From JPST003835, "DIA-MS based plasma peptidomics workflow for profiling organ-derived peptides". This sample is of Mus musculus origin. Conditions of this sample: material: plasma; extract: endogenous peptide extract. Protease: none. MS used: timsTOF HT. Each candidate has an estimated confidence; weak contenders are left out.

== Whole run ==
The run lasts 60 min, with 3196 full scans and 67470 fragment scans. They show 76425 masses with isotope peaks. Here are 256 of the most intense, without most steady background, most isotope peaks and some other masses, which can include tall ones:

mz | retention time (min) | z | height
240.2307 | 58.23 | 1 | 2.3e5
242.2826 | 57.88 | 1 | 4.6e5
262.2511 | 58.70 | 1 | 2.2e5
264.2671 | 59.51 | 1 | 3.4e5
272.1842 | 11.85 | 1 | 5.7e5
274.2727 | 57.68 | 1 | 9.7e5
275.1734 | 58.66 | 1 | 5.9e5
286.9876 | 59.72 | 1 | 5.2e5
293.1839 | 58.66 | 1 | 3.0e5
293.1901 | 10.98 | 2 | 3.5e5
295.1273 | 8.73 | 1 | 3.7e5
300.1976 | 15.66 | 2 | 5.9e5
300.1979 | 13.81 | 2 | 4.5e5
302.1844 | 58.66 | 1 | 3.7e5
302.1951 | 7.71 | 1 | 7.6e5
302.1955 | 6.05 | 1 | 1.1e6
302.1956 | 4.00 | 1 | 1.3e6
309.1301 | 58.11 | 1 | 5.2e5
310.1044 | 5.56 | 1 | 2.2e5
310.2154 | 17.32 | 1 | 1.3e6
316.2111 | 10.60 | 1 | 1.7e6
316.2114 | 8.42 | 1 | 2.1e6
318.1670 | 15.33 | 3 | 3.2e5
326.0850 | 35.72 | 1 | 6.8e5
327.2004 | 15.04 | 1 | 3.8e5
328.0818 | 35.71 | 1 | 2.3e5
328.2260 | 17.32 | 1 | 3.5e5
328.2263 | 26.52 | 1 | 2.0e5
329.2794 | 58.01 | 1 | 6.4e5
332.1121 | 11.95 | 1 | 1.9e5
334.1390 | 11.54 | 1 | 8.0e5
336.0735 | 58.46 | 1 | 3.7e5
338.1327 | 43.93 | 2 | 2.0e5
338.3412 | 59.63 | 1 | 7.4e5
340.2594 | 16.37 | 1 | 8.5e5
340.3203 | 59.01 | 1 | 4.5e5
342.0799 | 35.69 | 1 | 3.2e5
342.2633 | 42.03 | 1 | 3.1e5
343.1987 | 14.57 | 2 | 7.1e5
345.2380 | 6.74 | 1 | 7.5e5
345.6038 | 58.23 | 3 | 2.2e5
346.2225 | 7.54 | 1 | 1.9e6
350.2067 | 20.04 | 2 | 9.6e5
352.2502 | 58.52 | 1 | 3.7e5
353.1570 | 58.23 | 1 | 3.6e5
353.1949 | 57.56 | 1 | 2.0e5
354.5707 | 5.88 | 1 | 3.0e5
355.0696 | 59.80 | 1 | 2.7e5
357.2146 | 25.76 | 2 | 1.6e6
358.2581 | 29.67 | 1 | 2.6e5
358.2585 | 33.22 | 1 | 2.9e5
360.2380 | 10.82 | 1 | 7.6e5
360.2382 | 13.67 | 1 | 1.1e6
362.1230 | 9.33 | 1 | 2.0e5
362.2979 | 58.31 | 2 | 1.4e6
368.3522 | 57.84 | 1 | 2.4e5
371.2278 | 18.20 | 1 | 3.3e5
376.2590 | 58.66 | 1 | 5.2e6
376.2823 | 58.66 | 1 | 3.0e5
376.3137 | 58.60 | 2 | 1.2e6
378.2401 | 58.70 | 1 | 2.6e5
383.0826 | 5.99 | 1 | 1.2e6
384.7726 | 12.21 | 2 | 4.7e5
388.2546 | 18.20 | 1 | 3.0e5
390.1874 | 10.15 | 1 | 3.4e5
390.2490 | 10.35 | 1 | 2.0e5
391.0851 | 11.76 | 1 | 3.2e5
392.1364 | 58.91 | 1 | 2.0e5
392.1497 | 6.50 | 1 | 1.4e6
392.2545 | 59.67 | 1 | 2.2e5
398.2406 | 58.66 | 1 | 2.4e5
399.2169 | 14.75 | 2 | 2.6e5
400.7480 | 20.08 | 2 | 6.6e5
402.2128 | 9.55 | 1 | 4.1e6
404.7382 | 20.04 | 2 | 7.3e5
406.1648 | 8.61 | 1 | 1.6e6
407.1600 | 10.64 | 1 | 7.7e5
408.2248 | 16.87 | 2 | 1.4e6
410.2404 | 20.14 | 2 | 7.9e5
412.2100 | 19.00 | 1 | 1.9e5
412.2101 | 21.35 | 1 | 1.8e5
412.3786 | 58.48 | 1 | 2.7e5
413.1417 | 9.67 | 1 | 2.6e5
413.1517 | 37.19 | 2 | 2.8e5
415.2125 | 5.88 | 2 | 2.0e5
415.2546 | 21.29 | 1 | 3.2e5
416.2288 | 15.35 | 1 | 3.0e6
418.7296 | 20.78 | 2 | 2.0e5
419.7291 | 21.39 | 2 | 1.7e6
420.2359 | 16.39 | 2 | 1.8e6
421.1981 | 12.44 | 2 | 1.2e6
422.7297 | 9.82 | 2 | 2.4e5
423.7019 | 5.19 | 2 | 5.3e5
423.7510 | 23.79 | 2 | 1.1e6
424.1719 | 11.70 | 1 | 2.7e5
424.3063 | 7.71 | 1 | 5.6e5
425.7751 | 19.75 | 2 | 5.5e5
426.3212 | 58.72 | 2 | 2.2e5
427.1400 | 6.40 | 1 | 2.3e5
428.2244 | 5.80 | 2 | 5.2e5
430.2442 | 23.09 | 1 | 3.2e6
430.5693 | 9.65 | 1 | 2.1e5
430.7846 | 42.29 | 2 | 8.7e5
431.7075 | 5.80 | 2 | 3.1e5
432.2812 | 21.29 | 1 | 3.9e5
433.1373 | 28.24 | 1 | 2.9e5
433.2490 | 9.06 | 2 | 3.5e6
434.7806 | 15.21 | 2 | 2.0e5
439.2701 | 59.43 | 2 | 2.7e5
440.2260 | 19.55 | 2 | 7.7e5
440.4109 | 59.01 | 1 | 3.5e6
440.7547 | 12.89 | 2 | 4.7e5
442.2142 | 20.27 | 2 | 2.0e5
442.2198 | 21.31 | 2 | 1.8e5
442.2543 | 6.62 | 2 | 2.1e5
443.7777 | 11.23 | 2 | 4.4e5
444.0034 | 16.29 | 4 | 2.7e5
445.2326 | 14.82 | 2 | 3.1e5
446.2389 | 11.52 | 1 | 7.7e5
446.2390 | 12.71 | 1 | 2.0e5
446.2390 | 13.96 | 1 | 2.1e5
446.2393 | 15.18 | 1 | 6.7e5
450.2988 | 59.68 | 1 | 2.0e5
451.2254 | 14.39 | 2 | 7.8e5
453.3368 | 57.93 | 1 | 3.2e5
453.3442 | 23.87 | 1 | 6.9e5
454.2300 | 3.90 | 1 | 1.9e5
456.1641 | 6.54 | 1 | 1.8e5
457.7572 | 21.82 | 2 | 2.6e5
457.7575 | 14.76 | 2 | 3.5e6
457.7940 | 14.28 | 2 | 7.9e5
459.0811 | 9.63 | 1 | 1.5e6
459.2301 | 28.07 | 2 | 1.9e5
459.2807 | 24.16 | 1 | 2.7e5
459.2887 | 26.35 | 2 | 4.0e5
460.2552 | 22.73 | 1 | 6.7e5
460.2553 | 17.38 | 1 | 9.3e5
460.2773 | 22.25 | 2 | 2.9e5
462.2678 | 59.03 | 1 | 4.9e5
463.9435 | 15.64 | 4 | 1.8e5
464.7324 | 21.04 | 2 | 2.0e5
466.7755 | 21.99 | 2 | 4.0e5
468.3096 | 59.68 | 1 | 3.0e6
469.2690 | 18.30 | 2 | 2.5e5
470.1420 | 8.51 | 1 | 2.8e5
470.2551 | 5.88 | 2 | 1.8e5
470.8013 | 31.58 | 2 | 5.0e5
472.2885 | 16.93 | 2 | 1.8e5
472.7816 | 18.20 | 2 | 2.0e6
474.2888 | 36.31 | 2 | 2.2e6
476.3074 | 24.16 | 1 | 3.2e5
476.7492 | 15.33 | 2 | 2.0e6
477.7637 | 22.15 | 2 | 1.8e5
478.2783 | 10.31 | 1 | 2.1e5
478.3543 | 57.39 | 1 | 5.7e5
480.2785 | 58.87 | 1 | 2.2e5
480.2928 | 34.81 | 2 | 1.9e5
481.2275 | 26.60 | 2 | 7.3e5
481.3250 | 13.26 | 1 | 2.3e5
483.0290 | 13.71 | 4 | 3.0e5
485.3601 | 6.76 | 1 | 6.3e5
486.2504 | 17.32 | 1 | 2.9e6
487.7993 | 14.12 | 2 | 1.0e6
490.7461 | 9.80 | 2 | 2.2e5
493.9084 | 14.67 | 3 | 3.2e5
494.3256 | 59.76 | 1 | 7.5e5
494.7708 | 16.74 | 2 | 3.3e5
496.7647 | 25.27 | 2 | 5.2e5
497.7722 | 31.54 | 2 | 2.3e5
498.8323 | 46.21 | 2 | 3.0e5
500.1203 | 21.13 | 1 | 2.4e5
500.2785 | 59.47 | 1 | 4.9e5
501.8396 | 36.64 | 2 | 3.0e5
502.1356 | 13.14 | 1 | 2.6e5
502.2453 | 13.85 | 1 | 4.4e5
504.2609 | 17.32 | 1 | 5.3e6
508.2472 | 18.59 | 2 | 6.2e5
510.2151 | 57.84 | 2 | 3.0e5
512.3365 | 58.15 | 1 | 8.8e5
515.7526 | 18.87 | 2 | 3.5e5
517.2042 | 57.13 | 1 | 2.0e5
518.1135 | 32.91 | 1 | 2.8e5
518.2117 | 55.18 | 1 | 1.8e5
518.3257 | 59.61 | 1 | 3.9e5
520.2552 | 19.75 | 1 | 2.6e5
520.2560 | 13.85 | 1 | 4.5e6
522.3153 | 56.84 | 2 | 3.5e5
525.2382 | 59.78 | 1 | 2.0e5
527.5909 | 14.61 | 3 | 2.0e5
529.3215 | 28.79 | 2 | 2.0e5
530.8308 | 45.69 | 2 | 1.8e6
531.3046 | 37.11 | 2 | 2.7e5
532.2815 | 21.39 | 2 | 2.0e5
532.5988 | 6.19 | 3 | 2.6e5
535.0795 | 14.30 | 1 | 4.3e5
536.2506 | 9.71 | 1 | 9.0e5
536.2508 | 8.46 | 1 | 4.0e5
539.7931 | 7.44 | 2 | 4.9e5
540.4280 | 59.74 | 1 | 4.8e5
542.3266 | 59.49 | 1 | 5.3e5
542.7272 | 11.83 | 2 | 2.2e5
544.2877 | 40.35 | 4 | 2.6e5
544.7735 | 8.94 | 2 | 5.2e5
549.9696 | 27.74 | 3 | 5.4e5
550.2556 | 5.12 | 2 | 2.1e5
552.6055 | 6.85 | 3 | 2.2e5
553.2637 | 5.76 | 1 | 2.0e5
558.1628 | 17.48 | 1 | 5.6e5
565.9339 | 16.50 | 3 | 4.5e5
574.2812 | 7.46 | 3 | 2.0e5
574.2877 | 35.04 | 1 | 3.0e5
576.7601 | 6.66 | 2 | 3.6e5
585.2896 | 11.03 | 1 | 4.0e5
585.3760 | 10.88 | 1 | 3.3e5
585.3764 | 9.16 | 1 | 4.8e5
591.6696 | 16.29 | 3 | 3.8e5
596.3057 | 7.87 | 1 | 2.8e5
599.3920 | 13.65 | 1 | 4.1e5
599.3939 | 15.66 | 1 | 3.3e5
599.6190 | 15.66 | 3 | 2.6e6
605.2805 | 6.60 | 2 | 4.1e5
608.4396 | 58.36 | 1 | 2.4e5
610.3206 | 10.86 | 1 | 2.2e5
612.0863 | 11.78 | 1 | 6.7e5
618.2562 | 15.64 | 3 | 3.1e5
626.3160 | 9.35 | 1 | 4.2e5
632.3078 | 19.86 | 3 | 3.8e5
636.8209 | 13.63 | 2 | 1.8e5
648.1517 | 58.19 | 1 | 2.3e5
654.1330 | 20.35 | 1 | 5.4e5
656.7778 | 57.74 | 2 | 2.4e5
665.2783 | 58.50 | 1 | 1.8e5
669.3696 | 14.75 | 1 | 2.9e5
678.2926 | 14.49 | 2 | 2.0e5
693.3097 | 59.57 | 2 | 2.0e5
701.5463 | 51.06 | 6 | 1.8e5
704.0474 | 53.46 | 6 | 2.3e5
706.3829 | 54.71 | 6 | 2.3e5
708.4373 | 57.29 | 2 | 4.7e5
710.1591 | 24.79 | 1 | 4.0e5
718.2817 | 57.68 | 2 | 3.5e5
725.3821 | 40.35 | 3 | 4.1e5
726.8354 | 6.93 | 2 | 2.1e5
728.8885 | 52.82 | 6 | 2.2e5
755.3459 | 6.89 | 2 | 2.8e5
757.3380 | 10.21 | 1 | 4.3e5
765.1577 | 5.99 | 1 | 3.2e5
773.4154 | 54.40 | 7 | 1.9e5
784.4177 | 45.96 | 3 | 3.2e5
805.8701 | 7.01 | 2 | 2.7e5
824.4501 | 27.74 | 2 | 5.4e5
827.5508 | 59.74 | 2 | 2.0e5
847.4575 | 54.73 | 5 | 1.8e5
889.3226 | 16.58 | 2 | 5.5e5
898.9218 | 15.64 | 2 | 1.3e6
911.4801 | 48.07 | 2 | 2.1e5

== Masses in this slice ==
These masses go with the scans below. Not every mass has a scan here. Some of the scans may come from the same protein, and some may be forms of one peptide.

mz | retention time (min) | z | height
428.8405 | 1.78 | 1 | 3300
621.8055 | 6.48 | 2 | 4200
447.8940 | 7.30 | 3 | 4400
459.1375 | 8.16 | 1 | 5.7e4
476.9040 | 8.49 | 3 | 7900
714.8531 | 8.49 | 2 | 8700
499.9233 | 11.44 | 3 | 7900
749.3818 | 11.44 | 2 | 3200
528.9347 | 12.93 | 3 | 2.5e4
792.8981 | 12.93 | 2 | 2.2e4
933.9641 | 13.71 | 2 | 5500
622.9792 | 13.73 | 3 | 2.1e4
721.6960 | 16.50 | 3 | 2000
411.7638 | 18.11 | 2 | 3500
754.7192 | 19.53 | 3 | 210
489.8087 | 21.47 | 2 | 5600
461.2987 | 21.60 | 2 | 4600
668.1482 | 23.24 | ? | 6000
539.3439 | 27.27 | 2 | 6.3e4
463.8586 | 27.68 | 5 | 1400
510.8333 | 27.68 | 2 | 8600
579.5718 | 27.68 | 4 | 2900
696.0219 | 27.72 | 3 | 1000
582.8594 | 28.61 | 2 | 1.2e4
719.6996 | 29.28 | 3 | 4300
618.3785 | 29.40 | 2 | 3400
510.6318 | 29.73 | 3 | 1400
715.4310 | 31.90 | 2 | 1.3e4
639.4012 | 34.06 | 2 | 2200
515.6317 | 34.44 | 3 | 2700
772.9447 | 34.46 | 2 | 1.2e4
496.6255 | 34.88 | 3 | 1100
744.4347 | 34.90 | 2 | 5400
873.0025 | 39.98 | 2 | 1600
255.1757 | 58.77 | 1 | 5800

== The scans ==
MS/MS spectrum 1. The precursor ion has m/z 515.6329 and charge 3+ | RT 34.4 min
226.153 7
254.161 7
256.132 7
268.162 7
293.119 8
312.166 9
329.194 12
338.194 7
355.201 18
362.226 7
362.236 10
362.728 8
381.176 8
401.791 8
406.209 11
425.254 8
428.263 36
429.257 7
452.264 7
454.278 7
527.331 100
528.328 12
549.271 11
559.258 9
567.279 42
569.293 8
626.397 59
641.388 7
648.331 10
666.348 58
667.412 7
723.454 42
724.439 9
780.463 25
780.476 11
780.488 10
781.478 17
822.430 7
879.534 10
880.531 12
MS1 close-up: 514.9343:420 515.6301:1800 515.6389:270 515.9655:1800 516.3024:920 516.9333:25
Proposed sequence: DPPASVVVGPVVVPRG - 0.99
Identified fragments: 329.194 -> y3, 428.263 -> y4, 527.331 -> y5, 626.397 -> y6, 723.454 -> y7, 362.226 -> y7++, 780.476 -> y8, 879.534 -> y9, 381.176 -> b4, 567.279 -> b6, 666.348 -> b7, 822.430 -> b9, 312.166 -> y3-NH3, 549.271 -> b6-H2O, 648.331 -> b7-H2O, 254.161 -> internal-PR, 256.132 -> internal-PAS, 355.201 -> internal-PASV

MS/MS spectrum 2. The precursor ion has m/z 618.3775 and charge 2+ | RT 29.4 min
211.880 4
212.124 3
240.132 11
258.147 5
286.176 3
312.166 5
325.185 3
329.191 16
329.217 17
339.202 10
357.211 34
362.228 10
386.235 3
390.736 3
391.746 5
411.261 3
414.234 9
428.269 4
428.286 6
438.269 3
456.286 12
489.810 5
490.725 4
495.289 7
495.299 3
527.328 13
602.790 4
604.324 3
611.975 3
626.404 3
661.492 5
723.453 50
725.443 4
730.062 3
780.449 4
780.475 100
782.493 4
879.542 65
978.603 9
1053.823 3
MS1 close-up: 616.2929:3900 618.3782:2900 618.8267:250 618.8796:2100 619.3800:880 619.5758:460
Against scan 1, this peptide measures about 309.14 Da lighter. The peaks in common include scan 1's y3, y4, y5, y6, y7, y7++, y8 and y9. Shifted by that mass: that scan's b6 to 258.147 (b3 here), b7 to 357.211 (b4 here).
Proposed sequence: ASVVVGPVVVPRG - 0.99
Identified fragments: 329.191 -> y3, 428.269 -> y4, 527.328 -> y5, 626.404 -> y6, 723.453 -> y7, 362.228 -> y7++, 780.475 -> y8, 390.736 -> y8++, 879.542 -> y9, 978.603 -> y10, 489.810 -> y10++, 258.147 -> b3, 357.211 -> b4, 456.286 -> b5, 312.166 -> y3-NH3, 240.132 -> b3-H2O, 339.202 -> b4-H2O, 438.269 -> b5-H2O, 495.289 -> b6-H2O, 329.217 -> a4, 428.286 -> a5, 286.176 -> internal-SVV

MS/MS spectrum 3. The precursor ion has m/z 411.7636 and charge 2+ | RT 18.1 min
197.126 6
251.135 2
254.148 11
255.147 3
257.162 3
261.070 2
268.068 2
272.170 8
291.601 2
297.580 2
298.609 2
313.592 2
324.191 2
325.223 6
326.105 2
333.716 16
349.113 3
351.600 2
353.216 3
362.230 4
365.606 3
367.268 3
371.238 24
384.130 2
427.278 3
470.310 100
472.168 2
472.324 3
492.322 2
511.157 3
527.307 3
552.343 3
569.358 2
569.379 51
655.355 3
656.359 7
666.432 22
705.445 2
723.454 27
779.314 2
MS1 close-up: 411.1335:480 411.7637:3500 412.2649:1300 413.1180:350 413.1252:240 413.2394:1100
Proposed sequence: VGPVVVPR - 0.99
Identified fragments: 272.170 -> y2, 371.238 -> y3, 470.310 -> y4, 569.379 -> y5, 666.432 -> y6, 333.716 -> y6++, 723.454 -> y7, 362.230 -> y7++, 254.148 -> b3, 353.216 -> b4, 255.147 -> y2-NH3, 552.343 -> y5-NH3, 325.223 -> a4

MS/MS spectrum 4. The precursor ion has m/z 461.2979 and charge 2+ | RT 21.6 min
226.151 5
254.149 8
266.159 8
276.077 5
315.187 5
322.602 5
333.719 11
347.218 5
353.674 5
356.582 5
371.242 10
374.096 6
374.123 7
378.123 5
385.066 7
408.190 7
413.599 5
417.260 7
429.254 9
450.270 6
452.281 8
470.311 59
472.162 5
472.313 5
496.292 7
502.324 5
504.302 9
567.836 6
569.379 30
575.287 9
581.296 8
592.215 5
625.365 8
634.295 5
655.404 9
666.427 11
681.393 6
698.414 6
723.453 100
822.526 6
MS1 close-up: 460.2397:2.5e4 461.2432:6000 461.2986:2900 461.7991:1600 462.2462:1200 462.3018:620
Relative to scan 3, the neutral mass is about 99.07 Da heavier. Recurring here: that scan's y3, y4, y5, y6, y6++ and y7. Moved by the same mass: scan 3's b4 to 452.281 (b5 here).
Proposed sequence: VVGPVVVPR - 0.99
Identified fragments: 371.242 -> y3, 470.311 -> y4, 569.379 -> y5, 666.427 -> y6, 333.719 -> y6++, 723.453 -> y7, 822.526 -> y8, 452.281 -> b5, 254.149 -> internal-VGP

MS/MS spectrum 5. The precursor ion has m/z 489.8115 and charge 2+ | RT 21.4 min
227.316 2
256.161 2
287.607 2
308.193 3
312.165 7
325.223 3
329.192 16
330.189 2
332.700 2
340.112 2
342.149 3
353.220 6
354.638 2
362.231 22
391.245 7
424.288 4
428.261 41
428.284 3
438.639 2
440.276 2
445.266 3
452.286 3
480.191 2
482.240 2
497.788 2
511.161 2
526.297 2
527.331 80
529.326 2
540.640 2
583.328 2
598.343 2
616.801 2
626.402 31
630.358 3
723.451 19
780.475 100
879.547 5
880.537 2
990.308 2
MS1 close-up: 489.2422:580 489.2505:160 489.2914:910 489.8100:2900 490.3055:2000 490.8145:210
Compared with scan 4, this peptide measures about 57.03 Da heavier. Shared peaks include scan 4's b5. Moved by the same mass, divided by the ion's charge: that scan's y3 to 428.261 (y4 here), y4 to 527.331 (y5 here), y5 to 626.402 (y6 here), y6 to 723.451 (y7 here), y6++ to 362.231 (y7++ here).
Proposed sequence: VVGPVVVPRG - 0.99
Identified fragments: 329.192 -> y3, 428.261 -> y4, 527.331 -> y5, 626.402 -> y6, 723.451 -> y7, 362.231 -> y7++, 780.475 -> y8, 879.547 -> y9, 440.276 -> y9++, 256.161 -> b3, 353.220 -> b4, 452.286 -> b5, 312.165 -> y3-NH3, 325.223 -> a4

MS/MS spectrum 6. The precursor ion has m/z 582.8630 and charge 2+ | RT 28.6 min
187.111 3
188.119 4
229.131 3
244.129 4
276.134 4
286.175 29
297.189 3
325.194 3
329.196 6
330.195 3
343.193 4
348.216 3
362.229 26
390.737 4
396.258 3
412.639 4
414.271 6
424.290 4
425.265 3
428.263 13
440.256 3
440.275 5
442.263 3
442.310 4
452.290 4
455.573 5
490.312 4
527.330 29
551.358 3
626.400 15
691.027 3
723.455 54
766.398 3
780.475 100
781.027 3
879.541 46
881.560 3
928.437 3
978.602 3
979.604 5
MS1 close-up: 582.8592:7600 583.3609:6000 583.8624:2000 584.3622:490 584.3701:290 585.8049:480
Compared with scan 2, this peptide measures about 71.03 Da lighter. The peaks in common include scan 2's y5, y6, y7, y7++, y8, y8++, y9 and y10. Moved by the same mass: scan 2's b4 to 286.175 (b3 here).
Proposed sequence: SVVVGPVVVPRG - 0.99
Identified fragments: 329.196 -> y3, 428.263 -> y4, 527.330 -> y5, 626.400 -> y6, 723.455 -> y7, 362.229 -> y7++, 780.475 -> y8, 390.737 -> y8++, 879.541 -> y9, 440.275 -> y9++, 978.602 -> y10, 187.111 -> b2, 286.175 -> b3, 442.263 -> b5, 414.271 -> a5

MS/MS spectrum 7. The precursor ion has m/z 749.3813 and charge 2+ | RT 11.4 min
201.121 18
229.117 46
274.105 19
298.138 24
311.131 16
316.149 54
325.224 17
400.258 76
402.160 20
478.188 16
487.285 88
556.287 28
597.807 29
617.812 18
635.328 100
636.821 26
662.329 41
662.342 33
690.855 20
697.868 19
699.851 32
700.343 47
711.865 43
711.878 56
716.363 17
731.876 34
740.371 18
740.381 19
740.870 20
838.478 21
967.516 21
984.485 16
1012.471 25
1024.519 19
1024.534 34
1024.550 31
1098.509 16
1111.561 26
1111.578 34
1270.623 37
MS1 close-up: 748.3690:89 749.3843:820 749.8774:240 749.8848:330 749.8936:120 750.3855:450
Proposed sequence: VESASGETLHSPKVG - 0.99
Identified fragments: 400.258 -> y4, 487.285 -> y5, 838.478 -> y8, 967.516 -> y9, 1024.550 -> y10, 1111.578 -> y11, 556.287 -> y11++, 635.328 -> y13++, 699.851 -> y14++, 229.117 -> b2, 316.149 -> b3, 1098.509 -> b11, 662.329 -> b13++, 711.865 -> b14++, 690.855 -> y14-H2O++, 298.138 -> b3-H2O, 201.121 -> a2, 740.371 -> precursor-H2O++, 740.870 -> precursor-NH3++, 274.105 -> internal-SGE, 325.224 -> internal-PKV

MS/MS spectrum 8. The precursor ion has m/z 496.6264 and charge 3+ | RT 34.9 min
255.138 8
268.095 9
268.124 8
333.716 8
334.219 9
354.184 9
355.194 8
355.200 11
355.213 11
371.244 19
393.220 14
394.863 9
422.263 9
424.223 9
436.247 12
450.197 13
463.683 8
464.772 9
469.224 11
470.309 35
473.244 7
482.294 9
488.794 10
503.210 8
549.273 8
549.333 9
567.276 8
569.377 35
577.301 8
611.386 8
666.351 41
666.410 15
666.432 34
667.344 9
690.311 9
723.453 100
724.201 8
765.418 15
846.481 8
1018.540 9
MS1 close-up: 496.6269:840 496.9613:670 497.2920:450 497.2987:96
Against scan 1, this peptide measures about 57.02 Da lighter. Shared peaks include that scan's b6 and b7. Moved by the same mass: that scan's b9 to 765.418 (b8 here), y4 to 371.244 (y3 here), y5 to 470.309 (y4 here), y6 to 569.377 (y5 here), y7 to 666.432 (y6 here).
Proposed sequence: DPPASVVVGPVVVPR - 0.99
Identified fragments: 371.244 -> y3, 470.309 -> y4, 569.377 -> y5, 666.432 -> y6, 333.716 -> y6++, 723.453 -> y7, 567.276 -> b6, 666.351 -> b7, 765.418 -> b8, 1018.540 -> b11, 450.197 -> b5-H2O, 549.273 -> b6-H2O, 355.200 -> internal-PASV

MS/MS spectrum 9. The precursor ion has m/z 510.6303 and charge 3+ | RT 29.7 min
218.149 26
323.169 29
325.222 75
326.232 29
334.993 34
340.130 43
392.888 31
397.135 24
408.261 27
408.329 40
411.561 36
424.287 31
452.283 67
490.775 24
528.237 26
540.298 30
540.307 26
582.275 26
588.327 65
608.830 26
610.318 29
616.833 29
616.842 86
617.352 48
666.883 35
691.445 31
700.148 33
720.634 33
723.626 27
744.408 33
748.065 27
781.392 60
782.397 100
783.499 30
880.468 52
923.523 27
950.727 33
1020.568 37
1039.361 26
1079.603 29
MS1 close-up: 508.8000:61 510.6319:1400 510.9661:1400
Proposed sequence: VVVGPVVVPRGLSDH - 0.90
Identified fragments: 528.237 -> y5, 781.392 -> y7, 880.468 -> y8, 588.327 -> y11++, 616.842 -> y12++, 411.561 -> y12+++, 452.283 -> b5, 340.130 -> y3-H2O, 424.287 -> a5

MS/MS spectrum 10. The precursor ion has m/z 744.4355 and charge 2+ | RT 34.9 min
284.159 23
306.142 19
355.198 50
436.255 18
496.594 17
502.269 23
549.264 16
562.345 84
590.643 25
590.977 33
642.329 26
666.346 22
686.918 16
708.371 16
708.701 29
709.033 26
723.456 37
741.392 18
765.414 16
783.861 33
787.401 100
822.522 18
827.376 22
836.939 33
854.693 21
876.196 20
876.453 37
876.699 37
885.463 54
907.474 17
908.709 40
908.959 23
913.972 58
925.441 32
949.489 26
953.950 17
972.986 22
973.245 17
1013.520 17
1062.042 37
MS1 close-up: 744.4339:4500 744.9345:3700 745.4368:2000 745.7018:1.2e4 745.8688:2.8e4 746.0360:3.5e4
The same neutral mass as scan 8, in a different charge state and at about the same time. Shared peaks include scan 8's b7, b8 and y7.
Proposed sequence: DPPASVVVGPVVVPR - 0.60 / anything else - 0.40
Identified fragments: 723.456 -> y7, 822.522 -> y8, 686.918 -> y14++, 666.346 -> b7, 765.414 -> b8, 549.264 -> b6-H2O

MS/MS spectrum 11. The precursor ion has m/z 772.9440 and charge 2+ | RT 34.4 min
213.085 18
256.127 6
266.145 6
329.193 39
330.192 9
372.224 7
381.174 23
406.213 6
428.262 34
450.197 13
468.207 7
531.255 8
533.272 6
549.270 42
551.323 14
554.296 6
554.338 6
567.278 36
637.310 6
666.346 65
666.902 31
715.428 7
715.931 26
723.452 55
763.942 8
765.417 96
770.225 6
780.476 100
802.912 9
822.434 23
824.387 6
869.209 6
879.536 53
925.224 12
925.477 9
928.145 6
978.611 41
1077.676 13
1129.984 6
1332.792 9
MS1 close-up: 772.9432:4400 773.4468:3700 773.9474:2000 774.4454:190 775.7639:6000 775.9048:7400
Same neutral mass as scan 1, at another charge and at about the same time. Shared peaks include scan 1's b6, b7, b9, y3, y4, y7, y8 and y9.
Proposed sequence: DPPASVVVGPVVVPRG - 0.99
Identified fragments: 329.193 -> y3, 428.262 -> y4, 723.452 -> y7, 780.476 -> y8, 879.536 -> y9, 978.611 -> y10, 1077.676 -> y11, 1332.792 -> y14, 666.902 -> y14++, 715.428 -> y15++, 213.085 -> b2, 381.174 -> b4, 468.207 -> b5, 567.278 -> b6, 666.346 -> b7, 765.417 -> b8, 822.434 -> b9, 450.197 -> b5-H2O, 549.270 -> b6-H2O, 763.942 -> precursor-H2O++, 256.127 -> internal-PAS

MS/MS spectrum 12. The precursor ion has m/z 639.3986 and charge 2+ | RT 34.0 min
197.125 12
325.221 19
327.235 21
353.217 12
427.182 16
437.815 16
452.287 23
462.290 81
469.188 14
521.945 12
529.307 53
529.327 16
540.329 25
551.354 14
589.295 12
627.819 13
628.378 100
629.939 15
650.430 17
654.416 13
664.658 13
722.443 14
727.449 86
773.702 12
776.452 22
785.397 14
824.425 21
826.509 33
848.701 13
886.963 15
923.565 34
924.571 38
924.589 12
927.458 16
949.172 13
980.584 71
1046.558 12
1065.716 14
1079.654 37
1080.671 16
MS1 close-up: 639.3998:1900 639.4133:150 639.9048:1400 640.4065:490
Against scan 9, the neutral mass is about 252.09 Da lighter. The peaks in common include scan 9's b5. Shifted by that mass, divided by the ion's charge: that scan's y7 to 529.307 (y5 here), y8 to 628.378 (y6 here), y11++ to 462.290 (y9++ here).
Proposed sequence: VVVGPVVVPRGLS - 0.99
Identified fragments: 529.307 -> y5, 628.378 -> y6, 727.449 -> y7, 826.509 -> y8, 923.565 -> y9, 462.290 -> y9++, 980.584 -> y10, 1079.654 -> y11, 540.329 -> y11++, 452.287 -> b5, 551.354 -> b6, 650.430 -> b7, 353.217 -> internal-VVGP, 924.571 -> y9 M+1

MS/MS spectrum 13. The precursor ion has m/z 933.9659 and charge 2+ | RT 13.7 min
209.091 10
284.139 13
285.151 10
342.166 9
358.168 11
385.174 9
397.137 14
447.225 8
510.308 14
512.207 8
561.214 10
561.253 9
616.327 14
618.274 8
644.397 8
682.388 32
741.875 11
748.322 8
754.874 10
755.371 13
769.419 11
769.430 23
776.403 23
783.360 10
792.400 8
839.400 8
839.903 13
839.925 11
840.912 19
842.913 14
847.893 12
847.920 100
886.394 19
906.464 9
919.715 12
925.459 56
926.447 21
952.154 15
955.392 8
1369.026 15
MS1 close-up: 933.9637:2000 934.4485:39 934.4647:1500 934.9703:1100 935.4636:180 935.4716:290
Proposed sequence: SVESASGETLHSPKVGQPG - 0.99
Identified fragments: 358.168 -> y4, 682.388 -> y7, 769.419 -> y8, 906.464 -> y9, 776.403 -> y16++, 840.912 -> y17++, 561.253 -> b6, 618.274 -> b7, 755.371 -> b15++, 847.920 -> b17++, 616.327 -> y12-H2O++, 385.174 -> b4-H2O, 839.400 -> b17-NH3++, 925.459 -> precursor-NH3++, 839.903 -> b17-NH3++ M+1

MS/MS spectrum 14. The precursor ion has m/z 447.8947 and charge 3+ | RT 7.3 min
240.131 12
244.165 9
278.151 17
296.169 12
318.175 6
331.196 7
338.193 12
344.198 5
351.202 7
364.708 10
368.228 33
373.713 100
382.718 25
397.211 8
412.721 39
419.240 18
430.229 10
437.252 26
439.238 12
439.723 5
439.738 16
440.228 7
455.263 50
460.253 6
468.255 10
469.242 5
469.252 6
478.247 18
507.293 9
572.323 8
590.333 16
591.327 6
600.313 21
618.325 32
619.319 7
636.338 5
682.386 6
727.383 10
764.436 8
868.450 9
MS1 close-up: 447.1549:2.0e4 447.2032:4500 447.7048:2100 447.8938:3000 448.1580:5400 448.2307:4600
Compared with scan 7, the neutral mass is about 156.09 Da lighter. Moved by the same mass, divided by the ion's charge: scan 7's y4 to 244.165 (y2 here), y5 to 331.196 (y3 here), y8 to 682.386 (y6 here), y10 to 868.450 (y8 here), y11++ to 478.247 (y9++ here).
Proposed sequence: VESASGETLHSPK - 0.90
Identified fragments: 244.165 -> y2, 331.196 -> y3, 468.255 -> y4, 682.386 -> y6, 868.450 -> y8, 478.247 -> y9++, 397.211 -> y7-H2O++, 469.242 -> y9-H2O++

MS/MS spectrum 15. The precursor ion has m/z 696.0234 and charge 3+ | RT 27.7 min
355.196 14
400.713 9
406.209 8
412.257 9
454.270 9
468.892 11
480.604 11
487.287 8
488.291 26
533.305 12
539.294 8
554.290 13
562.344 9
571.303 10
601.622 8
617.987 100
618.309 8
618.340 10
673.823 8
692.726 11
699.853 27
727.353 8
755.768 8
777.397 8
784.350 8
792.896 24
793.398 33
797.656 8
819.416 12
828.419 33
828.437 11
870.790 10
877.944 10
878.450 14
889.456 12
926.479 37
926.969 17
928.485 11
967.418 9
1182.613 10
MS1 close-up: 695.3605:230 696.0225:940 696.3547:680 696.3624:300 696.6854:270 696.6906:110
Proposed sequence: FSPVASVESASGETLHSPKVG - 0.90
Identified fragments: 487.287 -> y5, 1182.613 -> y12, 699.853 -> y14++, 792.896 -> y16++, 828.419 -> y17++, 877.944 -> y18++, 926.479 -> y19++, 617.987 -> y19+++, 819.416 -> y17-H2O++, 355.196 -> internal-SPVA, 412.257 -> internal-SPKV, 793.398 -> y16++ M+1, 878.450 -> y18++ M+1

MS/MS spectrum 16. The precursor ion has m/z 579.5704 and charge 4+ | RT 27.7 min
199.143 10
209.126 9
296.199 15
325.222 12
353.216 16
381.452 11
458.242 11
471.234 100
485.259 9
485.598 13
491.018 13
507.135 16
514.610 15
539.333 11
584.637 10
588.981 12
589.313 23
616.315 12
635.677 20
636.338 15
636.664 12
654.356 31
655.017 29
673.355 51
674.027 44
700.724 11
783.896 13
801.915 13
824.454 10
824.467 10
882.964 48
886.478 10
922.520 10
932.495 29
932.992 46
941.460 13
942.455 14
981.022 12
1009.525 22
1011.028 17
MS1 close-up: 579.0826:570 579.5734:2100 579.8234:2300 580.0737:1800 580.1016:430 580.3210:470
Against scan 9, the neutral mass is about 785.38 Da heavier. Moved by the same mass, divided by the ion's charge: scan 9's y11++ to 981.022 (y17++ here), y12++ to 1009.525 (y18++ here), y12+++ to 673.355 (y18+++ here).
Proposed sequence: VVVGPVVVPRGLSDHRTYHDL - 0.90
Identified fragments: 941.460 -> y7, 471.234 -> y7++, 783.896 -> y13++, 882.964 -> y15++, 588.981 -> y15+++, 932.495 -> y16++, 981.022 -> y17++, 654.356 -> y17+++, 1009.525 -> y18++, 673.355 -> y18+++, 199.143 -> b2, 296.199 -> internal-PVV, 353.216 -> internal-VVGP, 589.313 -> y15+++ M+1, 932.992 -> y16++ M+1

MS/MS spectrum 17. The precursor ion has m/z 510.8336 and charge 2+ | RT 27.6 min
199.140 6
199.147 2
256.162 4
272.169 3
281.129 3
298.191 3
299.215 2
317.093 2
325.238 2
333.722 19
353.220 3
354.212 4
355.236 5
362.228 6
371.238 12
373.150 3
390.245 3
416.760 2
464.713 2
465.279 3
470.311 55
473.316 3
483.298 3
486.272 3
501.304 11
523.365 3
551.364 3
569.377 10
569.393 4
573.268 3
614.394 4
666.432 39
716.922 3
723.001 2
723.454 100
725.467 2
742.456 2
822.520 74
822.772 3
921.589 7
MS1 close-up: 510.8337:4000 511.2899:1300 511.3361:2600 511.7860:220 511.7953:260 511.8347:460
Compared with scan 4, this peptide measures about 99.07 Da heavier. Recurring here: that scan's y3, y4, y5, y6, y6++, y7 and y8. Shifted by that mass: scan 4's b5 to 551.364 (b6 here).
Proposed sequence: VVVGPVVVPR - 0.99
Identified fragments: 272.169 -> y2, 371.238 -> y3, 470.311 -> y4, 569.377 -> y5, 666.432 -> y6, 333.722 -> y6++, 723.454 -> y7, 362.228 -> y7++, 822.520 -> y8, 921.589 -> y9, 199.147 -> b2, 355.236 -> b4, 551.364 -> b6, 354.212 -> y3-NH3, 523.365 -> a6, 353.220 -> internal-VVGP

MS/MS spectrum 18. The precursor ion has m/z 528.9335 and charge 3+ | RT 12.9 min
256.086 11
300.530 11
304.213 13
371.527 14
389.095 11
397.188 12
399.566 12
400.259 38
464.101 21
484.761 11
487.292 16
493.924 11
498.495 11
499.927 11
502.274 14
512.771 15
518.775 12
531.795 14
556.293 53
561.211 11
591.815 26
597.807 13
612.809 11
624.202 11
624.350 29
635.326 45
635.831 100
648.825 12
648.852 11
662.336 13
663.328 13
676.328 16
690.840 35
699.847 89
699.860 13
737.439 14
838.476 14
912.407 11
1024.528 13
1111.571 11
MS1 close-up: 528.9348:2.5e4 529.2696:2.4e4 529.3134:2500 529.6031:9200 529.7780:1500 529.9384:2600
Compared with scan 7, the neutral mass is about 87.03 Da heavier. Shared peaks include scan 7's y4, y5, y8, y10, y11, y11++, y13++ and y14++.
Proposed sequence: SVESASGETLHSPKVG - 0.99
Identified fragments: 400.259 -> y4, 487.292 -> y5, 624.350 -> y6, 737.439 -> y7, 838.476 -> y8, 1024.528 -> y10, 512.771 -> y10++, 1111.571 -> y11, 556.293 -> y11++, 591.815 -> y12++, 635.326 -> y13++, 699.847 -> y14++, 499.927 -> y15+++, 690.840 -> y14-H2O++

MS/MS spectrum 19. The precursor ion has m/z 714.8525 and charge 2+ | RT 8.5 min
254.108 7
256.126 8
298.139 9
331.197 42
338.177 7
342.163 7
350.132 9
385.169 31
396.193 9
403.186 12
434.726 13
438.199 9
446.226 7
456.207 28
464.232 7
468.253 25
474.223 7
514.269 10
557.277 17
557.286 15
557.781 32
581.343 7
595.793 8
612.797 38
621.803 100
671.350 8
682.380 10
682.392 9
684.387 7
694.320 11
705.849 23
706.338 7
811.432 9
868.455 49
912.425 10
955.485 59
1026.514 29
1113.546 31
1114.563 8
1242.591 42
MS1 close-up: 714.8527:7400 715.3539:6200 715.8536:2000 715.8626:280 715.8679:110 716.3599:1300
Against scan 14, this peptide measures about 87.03 Da heavier. Recurring here: that scan's y3, y4, y6 and y8.
Proposed sequence: SVESASGETLHSPK - 0.99
Identified fragments: 331.197 -> y3, 468.253 -> y4, 581.343 -> y5, 682.392 -> y6, 811.432 -> y7, 868.455 -> y8, 434.726 -> y8++, 955.485 -> y9, 1026.514 -> y10, 1113.546 -> y11, 557.277 -> y11++, 1242.591 -> y12, 621.803 -> y12++, 403.186 -> b4, 474.223 -> b5, 612.797 -> y12-H2O++, 298.139 -> b3-H2O, 385.169 -> b4-H2O, 456.207 -> b5-H2O, 446.226 -> a5, 705.849 -> precursor-H2O++, 706.338 -> precursor-NH3++

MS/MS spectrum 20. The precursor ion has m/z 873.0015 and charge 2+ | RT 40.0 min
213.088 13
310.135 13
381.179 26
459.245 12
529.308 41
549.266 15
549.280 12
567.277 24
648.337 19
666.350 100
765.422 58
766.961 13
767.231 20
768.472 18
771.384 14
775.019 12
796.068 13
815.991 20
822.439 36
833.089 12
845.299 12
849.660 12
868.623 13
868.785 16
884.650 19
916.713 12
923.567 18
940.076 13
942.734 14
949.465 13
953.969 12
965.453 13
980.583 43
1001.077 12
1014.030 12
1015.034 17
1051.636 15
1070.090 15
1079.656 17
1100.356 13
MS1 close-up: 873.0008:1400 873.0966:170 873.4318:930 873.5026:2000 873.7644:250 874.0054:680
Compared with scan 1, this peptide measures about 200.11 Da heavier. The peaks in common include that scan's b4, b6, b7 and b9. Moved by the same mass: scan 1's y3 to 529.308 (y5 here), y7 to 923.567 (y9 here), y8 to 980.583 (y10 here), y9 to 1079.656 (y11 here).
Proposed sequence: DPPASVVVGPVVVPRGLS - 0.90
Identified fragments: 529.308 -> y5, 923.567 -> y9, 980.583 -> y10, 1079.656 -> y11, 766.961 -> y16++, 213.088 -> b2, 310.135 -> b3, 381.179 -> b4, 567.277 -> b6, 666.350 -> b7, 765.422 -> b8, 822.439 -> b9, 549.266 -> b6-H2O, 648.337 -> b7-H2O

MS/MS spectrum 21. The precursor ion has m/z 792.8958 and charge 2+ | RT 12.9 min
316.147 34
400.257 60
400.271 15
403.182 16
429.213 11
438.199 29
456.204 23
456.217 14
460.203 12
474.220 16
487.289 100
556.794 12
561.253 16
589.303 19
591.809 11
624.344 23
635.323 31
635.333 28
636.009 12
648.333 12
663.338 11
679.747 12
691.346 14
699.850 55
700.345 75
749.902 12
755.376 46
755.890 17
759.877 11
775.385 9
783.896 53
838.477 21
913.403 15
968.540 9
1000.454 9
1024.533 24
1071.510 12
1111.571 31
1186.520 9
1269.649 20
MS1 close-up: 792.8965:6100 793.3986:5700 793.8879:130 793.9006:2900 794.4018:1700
Same neutral mass as scan 18, at another charge and at about the same time. Shared peaks include that scan's y5, y6, y8, y10, y11, y12++, y13++ and y14++.
Proposed sequence: SVESASGETLHSPKVG - 0.99
Identified fragments: 400.257 -> y4, 487.289 -> y5, 624.344 -> y6, 838.477 -> y8, 1024.533 -> y10, 1111.571 -> y11, 591.809 -> y12++, 1269.649 -> y13, 635.323 -> y13++, 699.850 -> y14++, 316.147 -> b3, 403.182 -> b4, 474.220 -> b5, 561.253 -> b6, 755.376 -> b15++, 691.346 -> y14-NH3++, 456.204 -> b5-H2O, 783.896 -> precursor-H2O++, 700.345 -> y14++ M+1

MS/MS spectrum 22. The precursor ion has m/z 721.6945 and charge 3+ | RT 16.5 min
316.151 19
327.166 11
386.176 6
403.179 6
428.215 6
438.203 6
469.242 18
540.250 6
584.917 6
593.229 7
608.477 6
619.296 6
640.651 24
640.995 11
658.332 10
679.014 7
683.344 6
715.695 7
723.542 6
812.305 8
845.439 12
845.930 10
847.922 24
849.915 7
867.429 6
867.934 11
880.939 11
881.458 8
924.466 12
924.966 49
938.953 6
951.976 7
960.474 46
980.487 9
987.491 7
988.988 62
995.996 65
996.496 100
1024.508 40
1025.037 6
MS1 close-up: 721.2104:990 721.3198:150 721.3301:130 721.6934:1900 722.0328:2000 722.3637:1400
Relative to scan 13, the neutral mass is about 296.14 Da heavier. Shared peaks include scan 13's b17++. Shifted by that mass, divided by the ion's charge: scan 13's y16++ to 924.466 (y20++ here), y17++ to 988.988 (y21++ here).
Proposed sequence: SVESASGETLHSPKVGQPGAAGP - 0.90
Identified fragments: 469.242 -> y6, 845.439 -> y18++, 924.466 -> y20++, 988.988 -> y21++, 316.151 -> b3, 403.179 -> b4, 847.922 -> b17++, 924.966 -> b19++, 960.474 -> b20++, 995.996 -> b21++, 1024.508 -> b22++, 987.491 -> b21-NH3++, 715.695 -> precursor-H2O+++, 996.496 -> b21++ M+1

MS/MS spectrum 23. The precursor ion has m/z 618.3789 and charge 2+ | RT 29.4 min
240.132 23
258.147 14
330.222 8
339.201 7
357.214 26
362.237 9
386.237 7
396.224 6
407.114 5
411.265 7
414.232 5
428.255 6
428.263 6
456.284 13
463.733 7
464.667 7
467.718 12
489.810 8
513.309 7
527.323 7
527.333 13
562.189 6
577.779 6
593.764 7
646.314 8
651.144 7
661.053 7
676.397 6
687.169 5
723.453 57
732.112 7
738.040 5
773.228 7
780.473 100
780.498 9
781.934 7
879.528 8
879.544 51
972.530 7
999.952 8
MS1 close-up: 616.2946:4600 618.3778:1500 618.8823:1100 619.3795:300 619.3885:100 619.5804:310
The same precursor as scan 2 and at about the same time. Shared peaks include that scan's b4, b5, y4, y5, y7, y8, y9 and y10++.
Proposed sequence: ASVVVGPVVVPRG - 0.99
Identified fragments: 428.263 -> y4, 527.333 -> y5, 723.453 -> y7, 780.473 -> y8, 879.544 -> y9, 489.810 -> y10++, 258.147 -> b3, 357.214 -> b4, 456.284 -> b5, 513.309 -> b6, 240.132 -> b3-H2O, 339.201 -> b4-H2O

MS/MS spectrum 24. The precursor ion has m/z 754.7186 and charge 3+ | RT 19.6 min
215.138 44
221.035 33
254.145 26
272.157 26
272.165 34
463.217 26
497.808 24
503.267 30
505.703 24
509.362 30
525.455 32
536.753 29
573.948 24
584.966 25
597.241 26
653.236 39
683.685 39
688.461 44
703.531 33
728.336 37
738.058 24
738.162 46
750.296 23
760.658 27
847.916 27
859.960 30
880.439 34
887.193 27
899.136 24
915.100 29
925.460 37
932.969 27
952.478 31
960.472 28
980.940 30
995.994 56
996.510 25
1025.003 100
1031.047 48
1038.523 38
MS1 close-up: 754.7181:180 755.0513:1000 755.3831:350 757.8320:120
Compared with scan 22, this peptide measures about 99.07 Da heavier. The peaks in common include that scan's b17++, b20++ and b21++. Shifted by that mass, divided by the ion's charge: scan 22's y21++ to 1038.523 (y22++ here).
Proposed sequence: SVESASGETLHSPKVGQPGAAGPV - 0.60 / anything else - 0.40
Identified fragments: 215.138 -> y2, 272.157 -> y3, 1038.523 -> y22++, 847.916 -> b17++, 960.472 -> b20++, 995.994 -> b21++

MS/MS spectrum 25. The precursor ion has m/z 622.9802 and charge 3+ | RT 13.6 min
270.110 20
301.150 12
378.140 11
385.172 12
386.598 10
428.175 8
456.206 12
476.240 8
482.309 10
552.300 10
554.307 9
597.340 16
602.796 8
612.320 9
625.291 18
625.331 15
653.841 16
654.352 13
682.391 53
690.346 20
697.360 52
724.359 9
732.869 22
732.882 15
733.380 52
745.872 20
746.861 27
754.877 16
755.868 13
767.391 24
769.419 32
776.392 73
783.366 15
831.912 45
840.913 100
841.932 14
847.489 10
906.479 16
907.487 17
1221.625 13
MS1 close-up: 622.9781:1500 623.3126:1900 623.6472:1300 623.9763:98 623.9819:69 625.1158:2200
The same neutral mass as scan 13, at another charge and at about the same time. Shared peaks include scan 13's y7, y8, y9, y16++ and y17++.
Proposed sequence: SVESASGETLHSPKVGQPG - 0.99
Identified fragments: 301.150 -> y3, 682.391 -> y7, 769.419 -> y8, 906.479 -> y9, 625.331 -> y12++, 653.841 -> y13++, 697.360 -> y14++, 732.882 -> y15++, 776.392 -> y16++, 840.913 -> y17++, 552.300 -> y11-NH3++, 724.359 -> y15-NH3++, 767.391 -> y16-H2O++, 831.912 -> y17-H2O++, 385.172 -> b4-H2O, 456.206 -> b5-H2O, 746.861 -> b15-NH3++, 907.487 -> y9 M+1

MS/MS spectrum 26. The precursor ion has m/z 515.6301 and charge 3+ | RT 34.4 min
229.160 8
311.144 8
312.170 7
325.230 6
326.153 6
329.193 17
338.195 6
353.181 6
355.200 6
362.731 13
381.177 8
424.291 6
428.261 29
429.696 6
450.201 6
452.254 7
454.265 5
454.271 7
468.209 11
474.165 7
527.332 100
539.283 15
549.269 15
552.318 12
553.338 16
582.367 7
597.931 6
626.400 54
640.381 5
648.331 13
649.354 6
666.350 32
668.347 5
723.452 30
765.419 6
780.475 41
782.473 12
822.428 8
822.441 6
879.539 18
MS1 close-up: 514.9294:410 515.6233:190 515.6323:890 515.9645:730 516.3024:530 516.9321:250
The same neutral mass as scan 11, in a different charge state and at about the same time. The peaks in common include scan 11's b7, b8, b9, y3, y4, y7, y8 and y9.
Proposed sequence: DPPASVVVGPVVVPRG - 0.99
Identified fragments: 329.193 -> y3, 428.261 -> y4, 527.332 -> y5, 626.400 -> y6, 723.452 -> y7, 780.475 -> y8, 879.539 -> y9, 381.177 -> b4, 468.209 -> b5, 666.350 -> b7, 765.419 -> b8, 822.441 -> b9, 312.170 -> y3-NH3, 450.201 -> b5-H2O, 549.269 -> b6-H2O, 648.331 -> b7-H2O, 353.181 -> a4, 355.200 -> internal-PASV, 452.254 -> internal-PPASV, 454.265 -> internal-PASVV, 553.338 -> internal-PASVVV

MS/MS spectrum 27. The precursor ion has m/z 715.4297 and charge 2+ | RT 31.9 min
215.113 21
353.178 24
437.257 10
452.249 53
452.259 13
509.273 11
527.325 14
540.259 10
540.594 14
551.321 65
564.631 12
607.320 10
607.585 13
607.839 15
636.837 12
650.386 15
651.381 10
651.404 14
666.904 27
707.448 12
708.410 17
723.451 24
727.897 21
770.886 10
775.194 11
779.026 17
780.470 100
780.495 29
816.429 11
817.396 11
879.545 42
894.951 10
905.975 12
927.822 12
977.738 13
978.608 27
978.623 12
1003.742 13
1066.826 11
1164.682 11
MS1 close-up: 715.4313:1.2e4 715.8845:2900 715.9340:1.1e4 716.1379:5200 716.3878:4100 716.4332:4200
Against scan 26, this peptide measures about 115.02 Da lighter. Shared peaks include that scan's y5, y7, y8 and y9. Moved by the same mass: scan 26's b5 to 353.178 (b4 here), b7 to 551.321 (b6 here), b8 to 650.386 (b7 here).
Proposed sequence: PPASVVVGPVVVPRG - 0.99
Identified fragments: 527.325 -> y5, 723.451 -> y7, 780.470 -> y8, 879.545 -> y9, 978.608 -> y10, 666.904 -> y14++, 353.178 -> b4, 452.249 -> b5, 551.321 -> b6, 650.386 -> b7, 215.113 -> y2-NH3

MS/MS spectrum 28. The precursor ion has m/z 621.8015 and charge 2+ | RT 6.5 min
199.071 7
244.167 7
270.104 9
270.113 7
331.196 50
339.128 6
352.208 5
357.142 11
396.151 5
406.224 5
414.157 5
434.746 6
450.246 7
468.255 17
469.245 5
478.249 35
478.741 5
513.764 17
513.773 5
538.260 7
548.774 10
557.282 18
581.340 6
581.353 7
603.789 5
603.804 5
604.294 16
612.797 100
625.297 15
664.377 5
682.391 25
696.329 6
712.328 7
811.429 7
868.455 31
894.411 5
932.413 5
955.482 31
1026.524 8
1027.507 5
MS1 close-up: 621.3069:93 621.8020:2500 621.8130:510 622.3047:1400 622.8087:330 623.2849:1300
Compared with scan 14, the neutral mass is about 99.07 Da lighter. Recurring here: that scan's y2, y3, y4, y6, y8 and y9++.
Proposed sequence: ESASGETLHSPK - 0.99
Identified fragments: 244.167 -> y2, 331.196 -> y3, 468.255 -> y4, 581.340 -> y5, 682.391 -> y6, 811.429 -> y7, 406.224 -> y7++, 868.455 -> y8, 955.482 -> y9, 478.249 -> y9++, 1026.524 -> y10, 513.764 -> y10++, 557.282 -> y11++, 450.246 -> y4-H2O, 664.377 -> y6-H2O, 469.245 -> y9-H2O++, 548.774 -> y11-NH3++, 199.071 -> b2-H2O, 270.113 -> b3-H2O, 357.142 -> b4-H2O, 414.157 -> b5-H2O, 894.411 -> b9-H2O, 612.797 -> precursor-H2O++

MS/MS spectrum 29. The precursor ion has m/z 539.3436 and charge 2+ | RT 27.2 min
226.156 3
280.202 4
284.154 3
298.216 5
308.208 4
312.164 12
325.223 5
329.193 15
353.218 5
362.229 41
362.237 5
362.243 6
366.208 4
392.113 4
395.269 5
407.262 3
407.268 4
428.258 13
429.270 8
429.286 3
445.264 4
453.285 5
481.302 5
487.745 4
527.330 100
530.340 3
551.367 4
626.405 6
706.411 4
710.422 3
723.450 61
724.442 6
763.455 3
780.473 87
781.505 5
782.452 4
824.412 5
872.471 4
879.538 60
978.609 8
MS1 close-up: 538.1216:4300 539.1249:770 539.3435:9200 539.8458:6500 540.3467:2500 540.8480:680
Compared with scan 17, the neutral mass is about 57.02 Da heavier. Moved by the same mass, divided by the ion's charge: scan 17's y2 to 329.193 (y3 here), y3 to 428.258 (y4 here), y4 to 527.330 (y5 here), y6 to 723.450 (y7 here), y6++ to 362.229 (y7++ here).
Proposed sequence: VVVGPVVVPRG - 0.99
Identified fragments: 329.193 -> y3, 428.258 -> y4, 527.330 -> y5, 723.450 -> y7, 362.229 -> y7++, 780.473 -> y8, 879.538 -> y9, 978.609 -> y10, 298.216 -> b3, 312.164 -> y3-NH3, 280.202 -> b3-H2O, 530.340 -> precursor-H2O++, 353.218 -> internal-VVGP

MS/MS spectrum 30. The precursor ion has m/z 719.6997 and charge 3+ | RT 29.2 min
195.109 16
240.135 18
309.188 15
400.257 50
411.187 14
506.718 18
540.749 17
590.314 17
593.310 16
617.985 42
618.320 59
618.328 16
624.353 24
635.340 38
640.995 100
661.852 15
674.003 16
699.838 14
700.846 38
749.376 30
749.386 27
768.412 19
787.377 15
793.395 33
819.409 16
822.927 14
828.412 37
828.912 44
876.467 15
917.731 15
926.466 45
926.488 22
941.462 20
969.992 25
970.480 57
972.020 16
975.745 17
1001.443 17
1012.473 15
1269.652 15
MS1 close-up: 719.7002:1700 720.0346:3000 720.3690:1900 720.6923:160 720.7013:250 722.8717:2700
Compared with scan 15, this peptide measures about 71.03 Da heavier. The peaks in common include that scan's y14++, y17++, y19++ and y19+++.
Proposed sequence: AFSPVASVESASGETLHSPKVG - 0.90
Identified fragments: 400.257 -> y4, 624.353 -> y6, 1269.652 -> y13, 699.838 -> y14++, 749.376 -> y15++, 828.412 -> y17++, 926.466 -> y19++, 617.985 -> y19+++, 969.992 -> y20++, 819.409 -> y17-H2O++, 618.320 -> y19+++ M+1, 828.912 -> y17++ M+1

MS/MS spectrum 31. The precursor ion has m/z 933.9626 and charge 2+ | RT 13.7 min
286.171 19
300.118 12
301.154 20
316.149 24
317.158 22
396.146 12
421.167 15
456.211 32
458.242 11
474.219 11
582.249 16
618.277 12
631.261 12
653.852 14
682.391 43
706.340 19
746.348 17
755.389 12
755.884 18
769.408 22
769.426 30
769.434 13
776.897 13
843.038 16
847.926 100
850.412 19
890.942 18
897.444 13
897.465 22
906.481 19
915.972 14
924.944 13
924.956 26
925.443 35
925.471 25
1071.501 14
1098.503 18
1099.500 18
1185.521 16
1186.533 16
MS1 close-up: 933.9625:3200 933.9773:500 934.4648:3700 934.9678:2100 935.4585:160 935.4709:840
Same precursor as scan 13 and at about the same time. Shared peaks include scan 13's b7, b15++, b17++, y7, y8 and y9.
Proposed sequence: SVESASGETLHSPKVGQPG - 0.99
Identified fragments: 301.154 -> y3, 682.391 -> y7, 769.426 -> y8, 906.481 -> y9, 653.852 -> y13++, 316.149 -> b3, 474.219 -> b5, 618.277 -> b7, 1098.503 -> b11, 1185.521 -> b12, 755.389 -> b15++, 847.926 -> b17++, 456.211 -> b5-H2O, 924.956 -> precursor-H2O++, 925.443 -> precursor-NH3++, 755.884 -> b15++ M+1, 1099.500 -> b11 M+1, 1186.533 -> b12 M+1

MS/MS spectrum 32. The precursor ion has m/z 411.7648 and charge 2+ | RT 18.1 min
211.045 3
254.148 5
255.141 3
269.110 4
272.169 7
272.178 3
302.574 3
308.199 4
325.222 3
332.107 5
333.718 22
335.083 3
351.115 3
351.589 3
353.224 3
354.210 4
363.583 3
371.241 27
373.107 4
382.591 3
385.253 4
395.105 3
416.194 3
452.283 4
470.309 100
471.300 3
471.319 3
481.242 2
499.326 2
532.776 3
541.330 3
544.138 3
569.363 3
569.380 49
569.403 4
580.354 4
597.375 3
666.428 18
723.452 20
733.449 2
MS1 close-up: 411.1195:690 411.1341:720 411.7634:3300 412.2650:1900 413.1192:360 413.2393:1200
Same precursor as scan 3 and at about the same time. Shared peaks include scan 3's b4, y2, y3, y4, y5, y6, y6++ and y7.
Proposed sequence: VGPVVVPR - 0.99
Identified fragments: 272.169 -> y2, 371.241 -> y3, 470.309 -> y4, 569.380 -> y5, 666.428 -> y6, 333.718 -> y6++, 723.452 -> y7, 254.148 -> b3, 353.224 -> b4, 452.283 -> b5, 255.141 -> y2-NH3, 354.210 -> y3-NH3, 325.222 -> a4

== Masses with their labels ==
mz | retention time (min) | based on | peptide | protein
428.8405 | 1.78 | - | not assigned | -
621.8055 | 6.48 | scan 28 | ESASGETLHSPK | Ahsg
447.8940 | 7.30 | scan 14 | VESASGETLHSPK | Ahsg
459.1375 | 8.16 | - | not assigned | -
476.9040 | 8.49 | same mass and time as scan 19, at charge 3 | SVESASGETLHSPK | Ahsg
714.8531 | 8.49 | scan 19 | SVESASGETLHSPK | Ahsg
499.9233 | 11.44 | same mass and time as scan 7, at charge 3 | VESASGETLHSPKVG | Ahsg
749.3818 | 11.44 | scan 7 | VESASGETLHSPKVG | Ahsg
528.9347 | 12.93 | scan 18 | SVESASGETLHSPKVG | Ahsg
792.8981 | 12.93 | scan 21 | SVESASGETLHSPKVG | Ahsg
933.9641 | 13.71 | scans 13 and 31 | SVESASGETLHSPKVGQPG | Ahsg
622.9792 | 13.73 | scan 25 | SVESASGETLHSPKVGQPG | Ahsg
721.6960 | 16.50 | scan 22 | SVESASGETLHSPKVGQPGAAGP | Ahsg
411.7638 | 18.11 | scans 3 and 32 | VGPVVVPR | Ahsg
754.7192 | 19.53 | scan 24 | SVESASGETLHSPKVGQPGAAGPV (uncertain) | Ahsg, if the peptide is right
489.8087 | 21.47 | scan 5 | VVGPVVVPRG | Ahsg
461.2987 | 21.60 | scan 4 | VVGPVVVPR | Ahsg
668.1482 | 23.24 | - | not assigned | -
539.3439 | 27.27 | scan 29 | VVVGPVVVPRG | Ahsg
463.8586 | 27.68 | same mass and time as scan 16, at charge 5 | VVVGPVVVPRGLSDHRTYHDL | Ahsg
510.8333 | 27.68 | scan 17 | VVVGPVVVPR | Ahsg
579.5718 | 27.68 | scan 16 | VVVGPVVVPRGLSDHRTYHDL | Ahsg
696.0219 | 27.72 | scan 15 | FSPVASVESASGETLHSPKVG | Ahsg
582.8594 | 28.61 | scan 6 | SVVVGPVVVPRG | Ahsg
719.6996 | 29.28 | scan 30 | AFSPVASVESASGETLHSPKVG | Ahsg
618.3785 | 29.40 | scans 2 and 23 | ASVVVGPVVVPRG | Ahsg
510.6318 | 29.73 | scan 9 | VVVGPVVVPRGLSDH | Ahsg
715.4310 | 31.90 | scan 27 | PPASVVVGPVVVPRG | Ahsg
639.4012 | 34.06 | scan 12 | VVVGPVVVPRGLS | Ahsg
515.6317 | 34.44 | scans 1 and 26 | DPPASVVVGPVVVPRG | Ahsg
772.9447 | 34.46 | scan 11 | DPPASVVVGPVVVPRG | Ahsg
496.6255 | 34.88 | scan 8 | DPPASVVVGPVVVPR | Ahsg
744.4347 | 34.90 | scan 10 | DPPASVVVGPVVVPR (uncertain) | Ahsg, if the peptide is right
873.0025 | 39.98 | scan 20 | DPPASVVVGPVVVPRGLS | Ahsg
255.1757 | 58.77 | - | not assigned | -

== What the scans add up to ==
- Scans 1, 2, 3, 4, 5, 6, 7, 8, 9, 11, 12, 13, 14, 15, 16, 17, 18, 19, 20, 21, 22, 23, 25, 26, 27, 28, 29, 30, 31 and 32: 23 peptides of Alpha-2-HS-glycoprotein (Ahsg, P29699). These scans cover residues 275-300 and 303-331 of its 345 residues. Scans 10 and 24 may belong here too.